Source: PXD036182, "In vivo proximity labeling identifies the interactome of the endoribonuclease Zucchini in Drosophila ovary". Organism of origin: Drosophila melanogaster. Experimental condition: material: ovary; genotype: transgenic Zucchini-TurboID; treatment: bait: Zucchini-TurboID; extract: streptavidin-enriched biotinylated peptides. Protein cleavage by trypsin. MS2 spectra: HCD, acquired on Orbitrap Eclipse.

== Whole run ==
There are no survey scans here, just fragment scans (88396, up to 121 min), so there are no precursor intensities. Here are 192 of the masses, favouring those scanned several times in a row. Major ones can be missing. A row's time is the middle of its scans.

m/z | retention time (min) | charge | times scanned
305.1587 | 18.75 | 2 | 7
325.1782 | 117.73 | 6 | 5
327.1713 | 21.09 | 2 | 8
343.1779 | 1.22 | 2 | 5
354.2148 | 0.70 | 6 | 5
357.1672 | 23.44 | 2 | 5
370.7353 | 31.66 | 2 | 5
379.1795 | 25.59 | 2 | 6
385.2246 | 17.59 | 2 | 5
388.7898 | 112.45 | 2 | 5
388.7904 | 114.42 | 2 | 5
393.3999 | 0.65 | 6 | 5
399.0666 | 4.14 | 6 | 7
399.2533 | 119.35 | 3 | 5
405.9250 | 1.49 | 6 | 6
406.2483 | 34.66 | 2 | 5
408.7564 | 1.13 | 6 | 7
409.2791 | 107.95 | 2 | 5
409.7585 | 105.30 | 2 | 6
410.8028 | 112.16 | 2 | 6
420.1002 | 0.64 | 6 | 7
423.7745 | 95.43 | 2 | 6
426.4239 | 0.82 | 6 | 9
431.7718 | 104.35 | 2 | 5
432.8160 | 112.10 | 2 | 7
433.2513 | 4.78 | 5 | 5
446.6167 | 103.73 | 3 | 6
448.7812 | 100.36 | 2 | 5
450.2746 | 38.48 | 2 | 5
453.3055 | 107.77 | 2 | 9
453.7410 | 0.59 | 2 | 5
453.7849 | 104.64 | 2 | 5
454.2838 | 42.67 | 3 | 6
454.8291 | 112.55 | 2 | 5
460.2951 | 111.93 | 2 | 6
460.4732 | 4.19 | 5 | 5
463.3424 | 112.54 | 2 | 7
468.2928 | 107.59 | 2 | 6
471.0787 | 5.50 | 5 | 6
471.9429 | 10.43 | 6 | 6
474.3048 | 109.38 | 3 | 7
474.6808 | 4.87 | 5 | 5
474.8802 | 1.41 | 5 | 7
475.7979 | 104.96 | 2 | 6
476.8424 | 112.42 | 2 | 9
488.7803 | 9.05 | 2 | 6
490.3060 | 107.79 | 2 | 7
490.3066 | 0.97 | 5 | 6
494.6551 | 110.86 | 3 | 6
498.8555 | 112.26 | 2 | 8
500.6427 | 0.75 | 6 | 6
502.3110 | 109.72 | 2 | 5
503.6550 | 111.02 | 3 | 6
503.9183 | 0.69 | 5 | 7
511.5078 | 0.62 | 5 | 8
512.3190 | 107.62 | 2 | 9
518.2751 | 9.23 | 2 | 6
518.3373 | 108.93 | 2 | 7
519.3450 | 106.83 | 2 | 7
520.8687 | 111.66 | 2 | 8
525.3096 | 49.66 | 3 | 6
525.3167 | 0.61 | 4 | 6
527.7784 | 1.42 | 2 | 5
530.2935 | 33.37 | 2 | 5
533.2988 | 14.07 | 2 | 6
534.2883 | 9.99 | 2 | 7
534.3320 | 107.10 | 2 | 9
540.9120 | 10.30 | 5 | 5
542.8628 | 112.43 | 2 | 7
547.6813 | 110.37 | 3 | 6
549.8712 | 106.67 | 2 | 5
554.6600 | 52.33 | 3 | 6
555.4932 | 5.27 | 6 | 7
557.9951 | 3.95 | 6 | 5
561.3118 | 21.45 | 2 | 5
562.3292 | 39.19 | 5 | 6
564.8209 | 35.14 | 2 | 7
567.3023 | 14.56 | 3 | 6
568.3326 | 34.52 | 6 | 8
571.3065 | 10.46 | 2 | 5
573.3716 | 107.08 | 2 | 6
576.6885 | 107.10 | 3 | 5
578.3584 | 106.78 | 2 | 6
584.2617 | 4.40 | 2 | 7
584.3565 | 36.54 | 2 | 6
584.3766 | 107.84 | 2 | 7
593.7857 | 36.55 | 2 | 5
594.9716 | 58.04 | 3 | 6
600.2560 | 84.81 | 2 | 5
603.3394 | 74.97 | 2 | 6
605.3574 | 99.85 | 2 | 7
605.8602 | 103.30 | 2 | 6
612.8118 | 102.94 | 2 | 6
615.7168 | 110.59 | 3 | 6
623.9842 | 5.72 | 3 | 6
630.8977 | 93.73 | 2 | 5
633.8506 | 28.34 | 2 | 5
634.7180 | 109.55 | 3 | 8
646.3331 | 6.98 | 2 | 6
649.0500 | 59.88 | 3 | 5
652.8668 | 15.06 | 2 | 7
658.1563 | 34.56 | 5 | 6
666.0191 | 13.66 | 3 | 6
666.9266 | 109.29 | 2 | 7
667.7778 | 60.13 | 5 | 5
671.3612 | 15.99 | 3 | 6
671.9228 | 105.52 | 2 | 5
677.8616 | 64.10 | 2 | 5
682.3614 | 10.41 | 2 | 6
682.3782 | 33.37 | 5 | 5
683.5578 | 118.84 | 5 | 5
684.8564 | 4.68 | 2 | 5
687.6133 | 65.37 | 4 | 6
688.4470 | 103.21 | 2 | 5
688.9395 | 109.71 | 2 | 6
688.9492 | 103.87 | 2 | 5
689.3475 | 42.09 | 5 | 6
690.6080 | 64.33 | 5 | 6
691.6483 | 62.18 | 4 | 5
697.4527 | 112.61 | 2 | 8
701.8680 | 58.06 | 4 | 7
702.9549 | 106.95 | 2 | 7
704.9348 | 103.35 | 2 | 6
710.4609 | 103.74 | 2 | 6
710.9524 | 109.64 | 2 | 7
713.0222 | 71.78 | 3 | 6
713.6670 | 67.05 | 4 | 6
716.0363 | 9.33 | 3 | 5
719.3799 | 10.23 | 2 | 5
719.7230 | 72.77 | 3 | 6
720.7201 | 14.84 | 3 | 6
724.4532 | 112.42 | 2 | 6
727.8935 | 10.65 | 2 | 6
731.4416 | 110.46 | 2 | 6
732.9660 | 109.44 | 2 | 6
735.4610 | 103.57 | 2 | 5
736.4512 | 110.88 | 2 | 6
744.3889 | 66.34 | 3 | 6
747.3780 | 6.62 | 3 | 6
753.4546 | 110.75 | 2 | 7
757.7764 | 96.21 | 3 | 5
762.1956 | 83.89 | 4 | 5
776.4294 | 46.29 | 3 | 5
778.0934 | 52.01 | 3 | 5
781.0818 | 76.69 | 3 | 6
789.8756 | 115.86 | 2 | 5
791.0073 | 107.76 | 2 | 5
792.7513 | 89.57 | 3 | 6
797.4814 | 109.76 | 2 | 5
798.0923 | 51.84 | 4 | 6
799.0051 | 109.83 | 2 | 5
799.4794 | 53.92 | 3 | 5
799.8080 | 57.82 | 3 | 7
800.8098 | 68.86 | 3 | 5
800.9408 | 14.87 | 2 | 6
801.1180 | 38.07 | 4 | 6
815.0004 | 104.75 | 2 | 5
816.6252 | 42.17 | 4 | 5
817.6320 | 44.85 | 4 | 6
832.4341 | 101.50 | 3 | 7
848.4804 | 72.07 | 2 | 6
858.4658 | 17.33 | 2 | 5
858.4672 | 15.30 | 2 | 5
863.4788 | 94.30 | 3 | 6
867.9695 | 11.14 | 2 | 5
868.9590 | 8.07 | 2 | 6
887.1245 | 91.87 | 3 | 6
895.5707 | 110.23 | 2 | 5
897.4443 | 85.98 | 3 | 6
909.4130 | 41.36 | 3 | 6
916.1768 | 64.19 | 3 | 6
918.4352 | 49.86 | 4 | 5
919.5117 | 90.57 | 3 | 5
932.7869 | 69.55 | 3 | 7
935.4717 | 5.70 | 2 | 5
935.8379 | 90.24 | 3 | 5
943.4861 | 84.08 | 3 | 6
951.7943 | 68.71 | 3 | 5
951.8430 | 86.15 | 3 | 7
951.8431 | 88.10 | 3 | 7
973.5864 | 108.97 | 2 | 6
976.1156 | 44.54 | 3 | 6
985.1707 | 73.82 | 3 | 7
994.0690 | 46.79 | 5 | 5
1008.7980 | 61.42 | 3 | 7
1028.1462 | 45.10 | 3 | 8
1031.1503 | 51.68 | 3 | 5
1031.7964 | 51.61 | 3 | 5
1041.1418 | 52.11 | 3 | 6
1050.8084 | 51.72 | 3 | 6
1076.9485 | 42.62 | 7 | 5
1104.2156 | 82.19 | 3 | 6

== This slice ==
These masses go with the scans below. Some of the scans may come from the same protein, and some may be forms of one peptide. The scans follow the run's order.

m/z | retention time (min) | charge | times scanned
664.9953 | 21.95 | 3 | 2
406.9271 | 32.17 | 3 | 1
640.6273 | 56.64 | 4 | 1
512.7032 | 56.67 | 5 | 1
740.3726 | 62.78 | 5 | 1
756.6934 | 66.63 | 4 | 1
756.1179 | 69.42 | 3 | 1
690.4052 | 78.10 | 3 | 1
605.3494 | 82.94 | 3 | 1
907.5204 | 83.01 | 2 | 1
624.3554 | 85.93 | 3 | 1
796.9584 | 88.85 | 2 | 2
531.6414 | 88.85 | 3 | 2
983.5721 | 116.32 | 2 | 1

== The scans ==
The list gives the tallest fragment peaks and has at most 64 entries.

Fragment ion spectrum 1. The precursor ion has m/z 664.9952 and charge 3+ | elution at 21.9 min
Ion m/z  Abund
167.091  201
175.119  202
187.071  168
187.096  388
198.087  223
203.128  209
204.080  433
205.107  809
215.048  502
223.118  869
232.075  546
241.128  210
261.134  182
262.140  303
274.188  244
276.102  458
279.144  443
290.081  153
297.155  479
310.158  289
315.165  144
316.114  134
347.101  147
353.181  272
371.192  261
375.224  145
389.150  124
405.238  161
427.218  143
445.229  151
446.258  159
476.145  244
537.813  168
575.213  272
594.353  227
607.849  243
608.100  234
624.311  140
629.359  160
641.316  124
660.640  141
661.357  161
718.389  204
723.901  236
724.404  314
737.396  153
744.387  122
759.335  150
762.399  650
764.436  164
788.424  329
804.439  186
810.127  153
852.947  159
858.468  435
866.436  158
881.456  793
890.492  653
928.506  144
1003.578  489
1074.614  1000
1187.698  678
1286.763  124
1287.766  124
Fragment ions:
262.140: y2 +DK
375.224: y3 +L
446.258: y4 +A
661.357: y6 +NT
762.399: y7 +T
890.492: y8 +K
1003.578: y9 +I
1074.614: y10 +A
537.813: y10^2+
1187.698: y11 +I
594.353: y11^2+
1286.763: y12 +V
723.901: y13^2+ +C(cam)
788.424: y14^2+ +E
852.947: y15^2+ +E
881.456: y16^2+ +G
641.316: y17^3+ +C(cam)
232.075: b2 +AC(cam)
744.387: y7-H2O
204.080: a2
187.071: int. GE
290.081: int. EC(cam)
316.114: int. GEE
347.101: int. C(cam)GE
389.150: int. EC(cam)V
476.145: int. C(cam)GEE
724.404: y13^2+ iso1
1287.766: y12 iso1
Sequence: AC(cam)GEEC(cam)VIAIKTNTALDK (confidence 99%)
From: Eukaryotic translation initiation factor 5A (eEF5, Q9GU68)

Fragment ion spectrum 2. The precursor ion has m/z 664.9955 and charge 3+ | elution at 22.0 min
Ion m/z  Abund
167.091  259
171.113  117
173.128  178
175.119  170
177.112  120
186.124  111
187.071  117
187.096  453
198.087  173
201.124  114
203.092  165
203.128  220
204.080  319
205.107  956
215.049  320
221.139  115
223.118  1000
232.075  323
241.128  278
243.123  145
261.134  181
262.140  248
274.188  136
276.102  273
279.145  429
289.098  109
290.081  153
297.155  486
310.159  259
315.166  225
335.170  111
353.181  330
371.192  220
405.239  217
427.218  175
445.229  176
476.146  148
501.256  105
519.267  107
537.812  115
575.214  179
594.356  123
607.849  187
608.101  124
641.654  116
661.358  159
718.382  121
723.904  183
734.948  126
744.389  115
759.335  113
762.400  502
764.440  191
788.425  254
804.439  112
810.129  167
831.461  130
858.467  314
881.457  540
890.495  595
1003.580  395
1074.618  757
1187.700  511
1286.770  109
Same precursor as scan 1 and at about the same time. The peaks in common include that scan's y10, y10^2+, y11, y11^2+, y12, y13^2+, y14^2+ and y16^2+.
Fragment ions:
262.140: y2 +DK
661.358: y6
762.400: y7 +T
890.495: y8 +K
1003.580: y9 +I
1074.618: y10 +A
537.812: y10^2+
1187.700: y11 +I
594.356: y11^2+
1286.770: y12 +V
723.904: y13^2+ +C(cam)
788.425: y14^2+ +E
881.457: y16^2+ +GE
232.075: b2 +AC(cam)
289.098: b3 +G
744.389: y7-H2O
204.080: a2
476.146: int. C(cam)GEE
Sequence: AC(cam)GEEC(cam)VIAIKTNTALDK (confidence 99%)
From: Eukaryotic translation initiation factor 5A (eEF5, Q9GU68)

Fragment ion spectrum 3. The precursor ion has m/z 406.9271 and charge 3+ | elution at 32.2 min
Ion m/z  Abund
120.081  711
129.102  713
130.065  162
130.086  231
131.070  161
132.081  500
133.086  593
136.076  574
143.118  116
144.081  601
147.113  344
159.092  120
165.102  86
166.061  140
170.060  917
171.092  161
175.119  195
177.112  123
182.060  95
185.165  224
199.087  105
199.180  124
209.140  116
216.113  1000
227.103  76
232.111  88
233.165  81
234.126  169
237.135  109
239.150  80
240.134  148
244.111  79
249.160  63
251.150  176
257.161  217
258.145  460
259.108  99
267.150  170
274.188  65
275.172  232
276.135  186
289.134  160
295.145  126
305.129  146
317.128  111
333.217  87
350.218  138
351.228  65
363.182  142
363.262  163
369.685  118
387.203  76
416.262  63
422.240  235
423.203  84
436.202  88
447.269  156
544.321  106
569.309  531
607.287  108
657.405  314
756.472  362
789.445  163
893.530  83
Fragment ions:
175.119: y1 +R
416.262: y3 +QL
544.321: y4 +Q
657.405: y5 +I
756.472: y6 +V
893.530: y7 +H
447.269: y7^2+
185.165: a2
Sequence: LVIHVIQQLR (confidence 90%)
From: Ubiquitin carboxyl-terminal hydrolase puf (puf, Q9VC56)

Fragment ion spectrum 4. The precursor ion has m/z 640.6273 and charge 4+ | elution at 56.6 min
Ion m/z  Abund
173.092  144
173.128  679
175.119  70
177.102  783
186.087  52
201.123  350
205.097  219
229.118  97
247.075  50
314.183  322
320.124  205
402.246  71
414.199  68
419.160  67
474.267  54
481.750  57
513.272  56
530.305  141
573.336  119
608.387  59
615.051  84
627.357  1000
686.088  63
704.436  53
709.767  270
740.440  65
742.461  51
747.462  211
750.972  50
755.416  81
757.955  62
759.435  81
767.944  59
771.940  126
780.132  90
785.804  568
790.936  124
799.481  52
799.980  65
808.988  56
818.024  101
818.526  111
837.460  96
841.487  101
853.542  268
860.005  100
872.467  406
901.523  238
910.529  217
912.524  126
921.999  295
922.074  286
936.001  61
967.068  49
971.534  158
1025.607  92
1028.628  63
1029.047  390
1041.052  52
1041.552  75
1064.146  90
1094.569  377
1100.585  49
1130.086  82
Fragment ions:
175.119: y1 +R
402.246: y3 +NL
530.305: y4 +Q
627.357: y5 +P
314.183: y5^2+
740.440: y6 +L
841.487: y7 +T
912.524: y8 +A
1025.607: y9 +I
704.436: y12^2+ +RIL
818.024: y14^2+ +KV
853.542: y15^2+ +A
922.074: y16^2+ +H
615.051: y16^3+
1028.628: y18^2+ +NV
686.088: y18^3+
1064.146: y19^2+ +A
709.767: y19^3+
747.462: y20^3+ +I
785.804: y21^3+ +D
205.097: b2 +GF
320.124: b3 +D
767.944: b14^2+
860.005: b16^2+ +IA
910.529: b17^2+ +T
967.068: b18^2+ +L
513.272: y4-NH3
759.435: b14-NH3^2+
901.523: b17-H2O^2+
177.102: a2
173.092: int. AT
186.087: int. AN
201.123: int. DI-CO
229.118: int. DI
414.199: int. DIAN
818.526: y14^2+ iso1
Sequence: GFDIANVHAKVRILIATLPQNLR (confidence 99%)
From: Interleukin enhancer-binding factor 2 homolog (CG5641, Q9VG73)

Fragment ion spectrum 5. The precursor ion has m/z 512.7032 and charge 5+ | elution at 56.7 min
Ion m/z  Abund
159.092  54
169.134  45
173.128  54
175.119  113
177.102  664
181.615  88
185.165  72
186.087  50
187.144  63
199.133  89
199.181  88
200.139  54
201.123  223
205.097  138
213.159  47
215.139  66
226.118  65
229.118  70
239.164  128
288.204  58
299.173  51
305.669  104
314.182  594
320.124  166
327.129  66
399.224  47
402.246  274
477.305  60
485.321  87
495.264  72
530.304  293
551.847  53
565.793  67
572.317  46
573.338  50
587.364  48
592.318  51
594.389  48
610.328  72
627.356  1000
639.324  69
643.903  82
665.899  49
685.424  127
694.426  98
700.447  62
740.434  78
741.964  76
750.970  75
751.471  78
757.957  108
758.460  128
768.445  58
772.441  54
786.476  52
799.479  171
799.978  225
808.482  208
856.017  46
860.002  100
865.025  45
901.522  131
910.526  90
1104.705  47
The same neutral mass as scan 4, in a different charge state and at about the same time. Recurring here: scan 4's b16^2+, b17^2+, y1, y3, y4, y5, y5^2+ and y6.
Fragment ions:
175.119: y1 +R
288.204: y2 +L
402.246: y3 +N
530.304: y4 +Q
627.356: y5 +P
314.182: y5^2+
740.434: y6 +L
205.097: b2 +GF
320.124: b3 +D
860.002: b16^2+
910.526: b17^2+ +T
610.328: y5-NH3
305.669: y5-NH3^2+
901.522: b17-H2O^2+
177.102: a2
186.087: int. AN
187.144: int. TL-CO
200.139: int. AK
201.123: int. DI-CO
215.139: int. TL
226.118: int. PQ
229.118: int. DI
299.173: int. IAN
Sequence: GFDIANVHAKVRILIATLPQNLR (confidence 90%)
From: Interleukin enhancer-binding factor 2 homolog (CG5641, Q9VG73)

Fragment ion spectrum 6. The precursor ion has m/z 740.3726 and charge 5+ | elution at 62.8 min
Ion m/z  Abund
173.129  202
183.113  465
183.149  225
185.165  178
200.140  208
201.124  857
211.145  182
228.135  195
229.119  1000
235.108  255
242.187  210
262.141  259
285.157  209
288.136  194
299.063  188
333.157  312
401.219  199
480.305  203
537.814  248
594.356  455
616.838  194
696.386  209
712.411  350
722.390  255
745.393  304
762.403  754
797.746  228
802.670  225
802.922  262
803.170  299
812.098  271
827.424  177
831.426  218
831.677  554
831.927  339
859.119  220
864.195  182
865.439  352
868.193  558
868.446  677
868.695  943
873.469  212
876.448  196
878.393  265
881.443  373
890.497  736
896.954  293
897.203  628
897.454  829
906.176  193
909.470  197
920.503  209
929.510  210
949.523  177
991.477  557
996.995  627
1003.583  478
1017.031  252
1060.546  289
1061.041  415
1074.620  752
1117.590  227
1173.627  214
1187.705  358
Relative to scan 2, this peptide measures about 1704.86 Da heavier. Shared peaks include scan 2's y2, y7, y8, y9, y10, y10^2+, y11 and y11^2+.
Fragment ions:
262.141: y2 +DK
762.403: y7
890.497: y8 +K
1003.583: y9 +I
1074.620: y10 +A
537.814: y10^2+
1187.705: y11 +I
594.356: y11^2+
996.995: y18^2+
1061.041: y19^2+ +K
1117.590: y20^2+ +L
745.393: y20^3+
812.098: y22^3+ +TV
865.439: y23^3+ +C(cam)
229.119: b2 +LD
878.393: b8
991.477: b9 +L
873.469: y8-NH3
201.124: a2
200.140: int. KA
242.187: int. LK
Sequence: LDFDSGKDLLC(cam)TVLKAC(cam)GEEC(cam)VIAIKTNTALDK (confidence 90%)
From: Eukaryotic translation initiation factor 5A (eEF5, Q9GU68)

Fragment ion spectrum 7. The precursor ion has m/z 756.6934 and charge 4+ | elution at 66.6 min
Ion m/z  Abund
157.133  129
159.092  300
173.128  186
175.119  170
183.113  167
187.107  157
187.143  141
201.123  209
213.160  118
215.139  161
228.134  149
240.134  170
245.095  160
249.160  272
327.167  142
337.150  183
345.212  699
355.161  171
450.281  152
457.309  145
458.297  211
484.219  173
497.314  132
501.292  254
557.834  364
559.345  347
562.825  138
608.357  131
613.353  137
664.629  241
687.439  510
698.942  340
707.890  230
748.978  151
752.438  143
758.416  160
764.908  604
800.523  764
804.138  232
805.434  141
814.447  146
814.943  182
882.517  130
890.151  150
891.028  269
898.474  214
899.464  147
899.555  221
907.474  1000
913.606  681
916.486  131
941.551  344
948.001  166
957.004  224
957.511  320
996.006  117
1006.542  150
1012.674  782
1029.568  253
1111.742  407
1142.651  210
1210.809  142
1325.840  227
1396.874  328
Fragment ions:
345.212: y3 +PTK
458.297: y4 +L
559.345: y5 +T
687.439: y6 +K
800.523: y7 +L
913.606: y8 +I
457.309: y8^2+
1012.674: y9 +V
1111.742: y10 +V
1210.809: y11 +V
1325.840: y12 +D
1396.874: y13 +A
698.942: y13^2+
891.028: y17^2+
941.551: y18^2+ +T
355.161: b4
758.416: b7 +FKK
916.486: b9 +GT
1029.568: b10 +I
1142.651: b11 +L
707.890: b14^2+ +TGN
764.908: b15^2+ +N
814.447: b16^2+ +V
907.474: b18^2+ +AD
957.004: b19^2+ +V
1006.542: b20^2+ +V
882.517: y17-NH3^2+
337.150: b4-H2O
484.219: b5-H2O
898.474: b9-H2O
899.464: b9-NH3
562.825: b11-H2O^2+
613.353: b12-H2O^2+
805.434: b16-H2O^2+
948.001: b19-H2O^2+
183.113: a2
240.134: a3
327.167: a4
752.438: parent-NH3^4+
187.143: int. TI-CO
213.160: int. VI
215.139: int. TI
814.943: b16^2+ iso1
957.511: b19^2+ iso1
Sequence: (pyro)-QVGSFKKGTILTGNNVADVVVILKTLPTK (confidence 99%)
From: Interleukin enhancer-binding factor 2 homolog (CG5641, Q9VG73)

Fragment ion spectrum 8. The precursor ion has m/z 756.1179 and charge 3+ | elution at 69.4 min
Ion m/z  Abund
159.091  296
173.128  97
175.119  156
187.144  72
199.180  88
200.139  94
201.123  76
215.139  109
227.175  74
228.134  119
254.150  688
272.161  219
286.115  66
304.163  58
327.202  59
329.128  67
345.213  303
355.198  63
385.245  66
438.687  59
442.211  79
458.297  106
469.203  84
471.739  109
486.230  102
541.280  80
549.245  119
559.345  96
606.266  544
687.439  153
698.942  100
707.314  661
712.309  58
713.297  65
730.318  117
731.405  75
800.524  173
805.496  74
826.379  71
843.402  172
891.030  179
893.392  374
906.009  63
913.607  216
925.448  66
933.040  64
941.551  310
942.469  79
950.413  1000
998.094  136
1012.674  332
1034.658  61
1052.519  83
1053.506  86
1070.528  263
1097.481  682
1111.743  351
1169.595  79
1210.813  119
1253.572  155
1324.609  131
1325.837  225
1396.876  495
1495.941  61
Against scan 7, this peptide measures about 757.41 Da lighter. The peaks in common include that scan's y9, y10, y11, y12, y13, y13^2+, y17^2+ and y18^2+. Moved by the same mass: that scan's b10 to 272.161 (b3 here), b11 to 385.245 (b4 here).
Fragment ions:
345.213: y3 +PTK
458.297: y4 +L
559.345: y5 +T
687.439: y6 +K
800.524: y7 +L
913.607: y8 +I
1012.674: y9 +V
1111.743: y10 +V
1210.813: y11 +V
1325.837: y12 +D
1396.876: y13 +A
698.942: y13^2+
1495.941: y14 +V
805.496: y15^2+ +N
891.030: y17^2+ +GN
941.551: y18^2+ +T
998.094: y19^2+ +L
272.161: b3 +GTI
385.245: b4 +L
327.202: y3-H2O
933.040: y18-NH3^2+
254.150: b3-H2O
286.115: int. GNN
Sequence: GTILTGNNVADVVVILKTLPTK (confidence 99%)
From: Interleukin enhancer-binding factor 2 homolog (CG5641, Q9VG73)
Probable second peptide in the scan: LSNSPC(cam)ALVAGVFGWTGNMER, charge 3, m/z 756.03; its peaks: y1 175.119, b2 201.123, y2 304.163, y4 549.245, y5 606.266, y6 707.314, b7 730.318, b8 843.402, y7 893.392, b9 942.469, y8 950.413, b11 1070.528, y9 1097.481, b12 1169.595, y11 1253.572, y12 1324.609

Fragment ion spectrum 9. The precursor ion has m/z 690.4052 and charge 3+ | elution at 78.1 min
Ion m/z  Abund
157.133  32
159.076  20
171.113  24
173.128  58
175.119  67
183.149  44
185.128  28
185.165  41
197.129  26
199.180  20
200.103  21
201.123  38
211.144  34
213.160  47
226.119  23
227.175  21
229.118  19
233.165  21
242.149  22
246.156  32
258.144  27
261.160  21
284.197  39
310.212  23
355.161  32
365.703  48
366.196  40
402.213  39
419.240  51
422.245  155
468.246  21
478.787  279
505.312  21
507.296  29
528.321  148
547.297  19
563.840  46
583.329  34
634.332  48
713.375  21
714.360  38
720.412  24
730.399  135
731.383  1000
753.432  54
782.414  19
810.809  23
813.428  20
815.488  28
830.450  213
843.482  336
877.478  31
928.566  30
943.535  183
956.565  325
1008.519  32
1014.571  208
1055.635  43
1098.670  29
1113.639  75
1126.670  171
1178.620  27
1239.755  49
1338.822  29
Fragment ions:
175.119: y1 +R
419.240: y3 +PF
547.297: y4 +Q
634.332: y5 +S
731.383: y6 +P
366.196: y6^2+
830.450: y7 +V
943.535: y8 +L
1014.571: y9 +A
1113.639: y10 +V
583.329: b6
730.399: b7 +F
365.703: b7^2+
843.482: b8 +L
422.245: b8^2+
956.565: b9 +L
478.787: b9^2+
1055.635: b10 +V
528.321: b10^2+
1126.670: b11 +A
563.840: b11^2+
1239.755: b12 +L
1338.822: b13 +V
402.213: y3-NH3
714.360: y6-NH3
813.428: y7-NH3
713.375: b7-NH3
815.488: a8
928.566: a9
1098.670: a11
157.133: int. AL-CO
171.113: int. VA
185.128: int. AL
185.165: int. LV-CO
197.129: int. VP
199.180: int. LL-CO
213.160: int. LV
226.119: int. QP
227.175: int. LL
233.165: int. FL-CO
261.160: int. FL
284.197: int. LVA
310.212: int. LVP
Sequence: VRNAAAFLLVALVPSQPFR (confidence 99%)
From: Ubiquitin carboxyl-terminal hydrolase puf (puf, Q9VC56)

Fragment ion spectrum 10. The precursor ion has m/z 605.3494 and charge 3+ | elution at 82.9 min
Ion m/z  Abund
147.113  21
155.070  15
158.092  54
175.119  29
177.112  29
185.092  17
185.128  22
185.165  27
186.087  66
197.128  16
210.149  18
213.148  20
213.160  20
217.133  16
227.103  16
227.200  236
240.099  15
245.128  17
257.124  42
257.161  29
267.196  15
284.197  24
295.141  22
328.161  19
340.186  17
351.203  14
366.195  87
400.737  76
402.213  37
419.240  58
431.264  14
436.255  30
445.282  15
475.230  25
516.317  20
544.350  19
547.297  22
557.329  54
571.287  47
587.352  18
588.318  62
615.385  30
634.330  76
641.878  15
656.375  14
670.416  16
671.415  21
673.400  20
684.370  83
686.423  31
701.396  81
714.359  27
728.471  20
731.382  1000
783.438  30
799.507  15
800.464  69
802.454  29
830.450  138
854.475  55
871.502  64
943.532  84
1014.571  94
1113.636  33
Compared with scan 9, this peptide measures about 255.17 Da lighter. Recurring here: that scan's y4, y5, y6, y6^2+, y7, y8, y9 and y10. Moved by the same mass: that scan's b6 to 328.161 (b4 here), b7 to 475.230 (b5 here), b8 to 588.318 (b6 here), b9 to 701.396 (b7 here), b10 to 800.464 (b8 here).
Fragment ions:
175.119: y1 +R
419.240: y3 +PF
547.297: y4 +Q
634.330: y5 +S
731.382: y6 +P
366.195: y6^2+
830.450: y7 +V
943.532: y8 +L
1014.571: y9 +A
1113.636: y10 +V
557.329: y10^2+
186.087: b2 +NA
257.124: b3 +A
328.161: b4 +A
475.230: b5 +F
588.318: b6 +L
701.396: b7 +L
800.464: b8 +V
871.502: b9 +A
402.213: y3-NH3
714.359: y6-NH3
240.099: b3-NH3
571.287: b6-NH3
684.370: b7-NH3
783.438: b8-NH3
854.475: b9-NH3
158.092: a2
673.400: a7
185.092: int. PS
185.128: int. AL
185.165: int. LV-CO
197.128: int. VP
213.160: int. LV
217.133: int. PF-CO
245.128: int. PF
284.197: int. LVA
445.282: int. AFLL
Sequence: NAAAFLLVALVPSQPFR (confidence 99%)
From: Ubiquitin carboxyl-terminal hydrolase puf (puf, Q9VC56)

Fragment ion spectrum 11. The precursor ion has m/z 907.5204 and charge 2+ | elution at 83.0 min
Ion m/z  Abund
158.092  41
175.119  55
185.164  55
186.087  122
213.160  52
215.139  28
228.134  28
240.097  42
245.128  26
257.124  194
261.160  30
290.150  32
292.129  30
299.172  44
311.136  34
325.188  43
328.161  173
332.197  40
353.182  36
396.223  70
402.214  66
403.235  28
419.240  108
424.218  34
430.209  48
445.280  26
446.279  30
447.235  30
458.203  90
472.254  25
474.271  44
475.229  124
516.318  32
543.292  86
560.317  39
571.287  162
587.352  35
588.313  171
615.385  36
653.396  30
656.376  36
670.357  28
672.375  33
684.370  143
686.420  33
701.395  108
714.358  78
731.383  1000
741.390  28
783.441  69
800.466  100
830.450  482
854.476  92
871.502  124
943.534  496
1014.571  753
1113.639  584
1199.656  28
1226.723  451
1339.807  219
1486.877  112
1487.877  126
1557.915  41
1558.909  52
The same neutral mass as scan 10, in a different charge state and at about the same time. Shared peaks include scan 10's b9, y1, y3, y6, y7, y8, y9 and y10.
Fragment ions:
175.119: y1 +R
419.240: y3 +PF
731.383: y6 +PSQ
830.450: y7 +V
943.534: y8 +L
1014.571: y9 +A
1113.639: y10 +V
1226.723: y11 +L
1339.807: y12 +L
1486.877: y13 +F
1557.915: y14 +A
186.087: b2 +NA
257.124: b3 +A
328.161: b4 +A
475.229: b5 +F
588.313: b6 +L
701.395: b7 +L
800.466: b8 +V
871.502: b9 +A
402.214: y3-NH3
714.358: y6-NH3
240.097: b3-NH3
311.136: b4-NH3
458.203: b5-NH3
571.287: b6-NH3
684.370: b7-NH3
783.441: b8-NH3
854.476: b9-NH3
158.092: a2
447.235: a5
560.317: a6
185.164: int. LV-CO
213.160: int. LV
245.128: int. PF
261.160: int. FL
290.150: int. AAF
332.197: int. AFL
403.235: int. AAFL
445.280: int. AFLL
1487.877: y13 iso1
1558.909: y14 iso1
Sequence: NAAAFLLVALVPSQPFR (confidence 99%)
From: Ubiquitin carboxyl-terminal hydrolase puf (puf, Q9VC56)

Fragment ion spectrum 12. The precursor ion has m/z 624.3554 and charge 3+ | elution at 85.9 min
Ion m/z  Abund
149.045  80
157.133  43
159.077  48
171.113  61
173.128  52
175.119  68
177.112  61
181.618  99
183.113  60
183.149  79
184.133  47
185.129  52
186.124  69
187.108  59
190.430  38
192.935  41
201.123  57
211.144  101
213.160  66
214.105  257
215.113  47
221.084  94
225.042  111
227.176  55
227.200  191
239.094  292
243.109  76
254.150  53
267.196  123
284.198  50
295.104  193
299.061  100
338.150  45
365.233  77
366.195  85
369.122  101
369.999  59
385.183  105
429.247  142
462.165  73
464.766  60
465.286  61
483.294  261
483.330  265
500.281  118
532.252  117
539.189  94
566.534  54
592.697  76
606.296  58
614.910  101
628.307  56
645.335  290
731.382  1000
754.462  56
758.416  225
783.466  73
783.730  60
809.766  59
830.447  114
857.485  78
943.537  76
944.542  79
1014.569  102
Against scan 10, this peptide measures about 57.02 Da heavier. Recurring here: scan 10's y1, y6, y6^2+, y7, y8 and y9. Shifted by that mass: that scan's b2 to 243.109, b4 to 385.183, b5 to 532.252, b6 to 645.335, b7 to 758.416.
Fragment ions:
175.119: y1 +R
731.382: y6
366.195: y6^2+
830.447: y7 +V
943.537: y8 +L
1014.569: y9 +A
243.109: b2 +(cam)-NA
385.183: b4 +AA
532.252: b5 +F
645.335: b6 +L
758.416: b7 +L
857.485: b8 +V
628.307: b6-NH3
215.113: a2
284.198: int. LVA
944.542: y8 iso1
Sequence: (cam)-NAAAFLLVALVPSQPFR (confidence 55%)
From: Ubiquitin carboxyl-terminal hydrolase puf (puf, Q9VC56), if the peptide is right

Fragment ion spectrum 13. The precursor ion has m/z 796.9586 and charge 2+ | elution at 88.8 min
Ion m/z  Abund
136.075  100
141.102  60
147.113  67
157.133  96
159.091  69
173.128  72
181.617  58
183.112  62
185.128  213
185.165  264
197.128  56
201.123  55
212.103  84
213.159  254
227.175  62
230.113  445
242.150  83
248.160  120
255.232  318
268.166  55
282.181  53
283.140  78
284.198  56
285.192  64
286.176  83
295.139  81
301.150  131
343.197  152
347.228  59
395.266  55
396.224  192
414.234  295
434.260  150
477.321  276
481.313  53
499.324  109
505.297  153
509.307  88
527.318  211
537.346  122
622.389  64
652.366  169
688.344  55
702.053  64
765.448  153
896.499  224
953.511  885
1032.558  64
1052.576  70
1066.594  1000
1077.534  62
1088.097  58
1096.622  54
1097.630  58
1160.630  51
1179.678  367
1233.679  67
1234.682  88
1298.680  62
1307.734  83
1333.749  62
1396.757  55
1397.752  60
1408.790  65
Fragment ions:
147.113: y1 +K
248.160: y2 +T
347.228: y3 +V
434.260: y4 +S
505.297: y5 +A
652.366: y6 +F
765.448: y7 +L
953.511: y9 +GM
1066.594: y10 +I
1179.678: y11 +I
1307.734: y12 +Q
1408.790: y13 +T
185.128: b2 +LA
286.176: b3 +T
414.234: b4 +Q
527.318: b5 +I
268.166: b3-H2O
396.224: b4-H2O
509.307: b5-H2O
622.389: b6-H2O
157.133: a2
499.324: a5
173.128: int. VT-CO
183.112: int. VT-H2O
201.123: int. VT
212.103: int. TQ-H2O
227.175: int. II
230.113: int. TQ
242.150: int. QI
283.140: int. ATQ-H2O
284.198: int. IIG
301.150: int. ATQ
343.197: int. TQI
Sequence: LATQIIGMLFASVTK (confidence 99%)
From: Ubiquitin carboxyl-terminal hydrolase puf (puf, Q9VC56)

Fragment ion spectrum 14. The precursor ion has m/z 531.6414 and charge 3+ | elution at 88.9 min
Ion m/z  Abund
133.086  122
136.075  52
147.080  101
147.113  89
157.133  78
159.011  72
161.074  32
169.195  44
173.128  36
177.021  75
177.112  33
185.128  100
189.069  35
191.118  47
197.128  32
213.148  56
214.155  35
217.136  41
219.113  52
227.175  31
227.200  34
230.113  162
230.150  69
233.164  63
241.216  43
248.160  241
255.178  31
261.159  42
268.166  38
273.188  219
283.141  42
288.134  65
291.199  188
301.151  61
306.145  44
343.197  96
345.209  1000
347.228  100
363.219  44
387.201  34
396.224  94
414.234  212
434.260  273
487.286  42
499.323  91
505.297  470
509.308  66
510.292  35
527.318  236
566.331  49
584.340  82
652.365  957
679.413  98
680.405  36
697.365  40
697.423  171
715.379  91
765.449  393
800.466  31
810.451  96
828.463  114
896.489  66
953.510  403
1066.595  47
Same neutral mass as scan 13, at another charge and at about the same time. Shared peaks include that scan's y2, y3, y4, y5, y6, y7, y9 and y10.
Fragment ions:
147.113: y1 +K
248.160: y2 +T
347.228: y3 +V
434.260: y4 +S
505.297: y5 +A
652.365: y6 +F
765.449: y7 +L
896.489: y8 +M
953.510: y9 +G
1066.595: y10 +I
185.128: b2 +LA
414.234: b4 +TQ
527.318: b5 +I
697.423: b7 +IG
828.463: b8 +M
230.150: y2-H2O
487.286: y5-H2O
268.166: b3-H2O
396.224: b4-H2O
509.308: b5-H2O
510.292: b5-NH3
679.413: b7-H2O
810.451: b8-H2O
157.133: a2
499.323: a5
800.466: a8
161.074: int. GM-CO
189.069: int. GM
191.118: int. FA-CO
219.113: int. FA
227.175: int. II
230.113: int. TQ
233.164: int. LF-CO
261.159: int. LF
283.141: int. ATQ-H2O
288.134: int. FAS-H2O
301.151: int. ATQ
306.145: int. FAS
343.197: int. TQI
Sequence: LATQIIGMLFASVTK (confidence 99%)
From: Ubiquitin carboxyl-terminal hydrolase puf (puf, Q9VC56)

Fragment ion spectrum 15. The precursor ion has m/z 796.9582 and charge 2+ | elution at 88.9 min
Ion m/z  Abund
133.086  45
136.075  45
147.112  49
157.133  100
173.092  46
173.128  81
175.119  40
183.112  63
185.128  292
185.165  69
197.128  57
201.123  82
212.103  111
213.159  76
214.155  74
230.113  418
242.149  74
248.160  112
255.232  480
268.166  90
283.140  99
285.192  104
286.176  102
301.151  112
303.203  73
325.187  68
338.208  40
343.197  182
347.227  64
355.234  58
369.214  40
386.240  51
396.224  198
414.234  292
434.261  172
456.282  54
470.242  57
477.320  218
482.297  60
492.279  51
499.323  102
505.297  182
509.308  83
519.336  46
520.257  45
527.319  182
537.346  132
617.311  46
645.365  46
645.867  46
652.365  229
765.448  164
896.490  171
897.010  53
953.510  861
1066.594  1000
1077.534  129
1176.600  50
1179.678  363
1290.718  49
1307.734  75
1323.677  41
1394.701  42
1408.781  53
Same neutral mass as scan 14, at another charge and at about the same time. The peaks in common include that scan's y3, y4, y5, y6, y7, y8, y9 and y10.
Fragment ions:
147.112: y1 +K
248.160: y2 +T
347.227: y3 +V
434.261: y4 +S
505.297: y5 +A
652.365: y6 +F
765.448: y7 +L
896.490: y8 +M
953.510: y9 +G
1066.594: y10 +I
1179.678: y11 +I
1307.734: y12 +Q
1408.781: y13 +T
185.128: b2 +LA
286.176: b3 +T
414.234: b4 +Q
527.319: b5 +I
1290.718: y12-NH3
645.365: y12-H2O^2+
268.166: b3-H2O
396.224: b4-H2O
509.308: b5-H2O
157.133: a2
386.240: a4
499.323: a5
173.092: int. AT
173.128: int. VT-CO
183.112: int. VT-H2O
201.123: int. VT
212.103: int. TQ-H2O
214.155: int. QI-CO
230.113: int. TQ
242.149: int. QI
283.140: int. ATQ-H2O
301.151: int. ATQ
325.187: int. TQI-H2O
343.197: int. TQI
355.234: int. QII
456.282: int. TQII
645.867: y12-H2O^2+ iso1
Sequence: LATQIIGMLFASVTK (confidence 99%)
From: Ubiquitin carboxyl-terminal hydrolase puf (puf, Q9VC56)

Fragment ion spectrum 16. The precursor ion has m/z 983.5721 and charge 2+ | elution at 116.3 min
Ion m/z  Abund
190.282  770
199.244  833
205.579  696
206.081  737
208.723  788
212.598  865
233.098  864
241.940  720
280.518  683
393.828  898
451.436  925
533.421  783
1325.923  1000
Fragment ions: none made
Sequence: unassigned

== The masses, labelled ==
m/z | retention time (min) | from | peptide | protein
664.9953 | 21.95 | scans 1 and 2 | AC(cam)GEEC(cam)VIAIKTNTALDK | eEF5
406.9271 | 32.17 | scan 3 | LVIHVIQQLR | puf
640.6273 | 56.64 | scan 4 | GFDIANVHAKVRILIATLPQNLR | CG5641
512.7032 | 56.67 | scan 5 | GFDIANVHAKVRILIATLPQNLR | CG5641
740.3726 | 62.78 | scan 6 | LDFDSGKDLLC(cam)TVLKAC(cam)GEEC(cam)VIAIKTNTALDK | eEF5
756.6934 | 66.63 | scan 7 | (pyro)-QVGSFKKGTILTGNNVADVVVILKTLPTK | CG5641
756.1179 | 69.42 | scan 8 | GTILTGNNVADVVVILKTLPTK | CG5641
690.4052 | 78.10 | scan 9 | VRNAAAFLLVALVPSQPFR | puf
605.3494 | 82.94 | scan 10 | NAAAFLLVALVPSQPFR | puf
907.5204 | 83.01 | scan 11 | NAAAFLLVALVPSQPFR | puf
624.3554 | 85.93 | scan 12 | (cam)-NAAAFLLVALVPSQPFR (uncertain) | puf, if the peptide is right
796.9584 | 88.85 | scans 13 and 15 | LATQIIGMLFASVTK | puf
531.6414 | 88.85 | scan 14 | LATQIIGMLFASVTK | puf
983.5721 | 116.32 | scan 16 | unassigned | -

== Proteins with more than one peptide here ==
- Scans 1, 2 and 6: 2 peptides of Eukaryotic translation initiation factor 5A (eEF5, Q9GU68). These scans cover residues 127-159 of its 159 residues.
- Scans 3, 9, 10, 11, 13, 14 and 15: 4 peptides of Ubiquitin carboxyl-terminal hydrolase puf (puf, Q9VC56). These scans cover residues 2663-2672, 2855-2869 and 2954-2972 of its 3912 residues. Scan 12 may belong here too.
- Scans 4, 5, 7 and 8: 3 peptides of Interleukin enhancer-binding factor 2 homolog (CG5641, Q9VG73). These scans cover residues 105-133 and 170-192 of its 396 residues.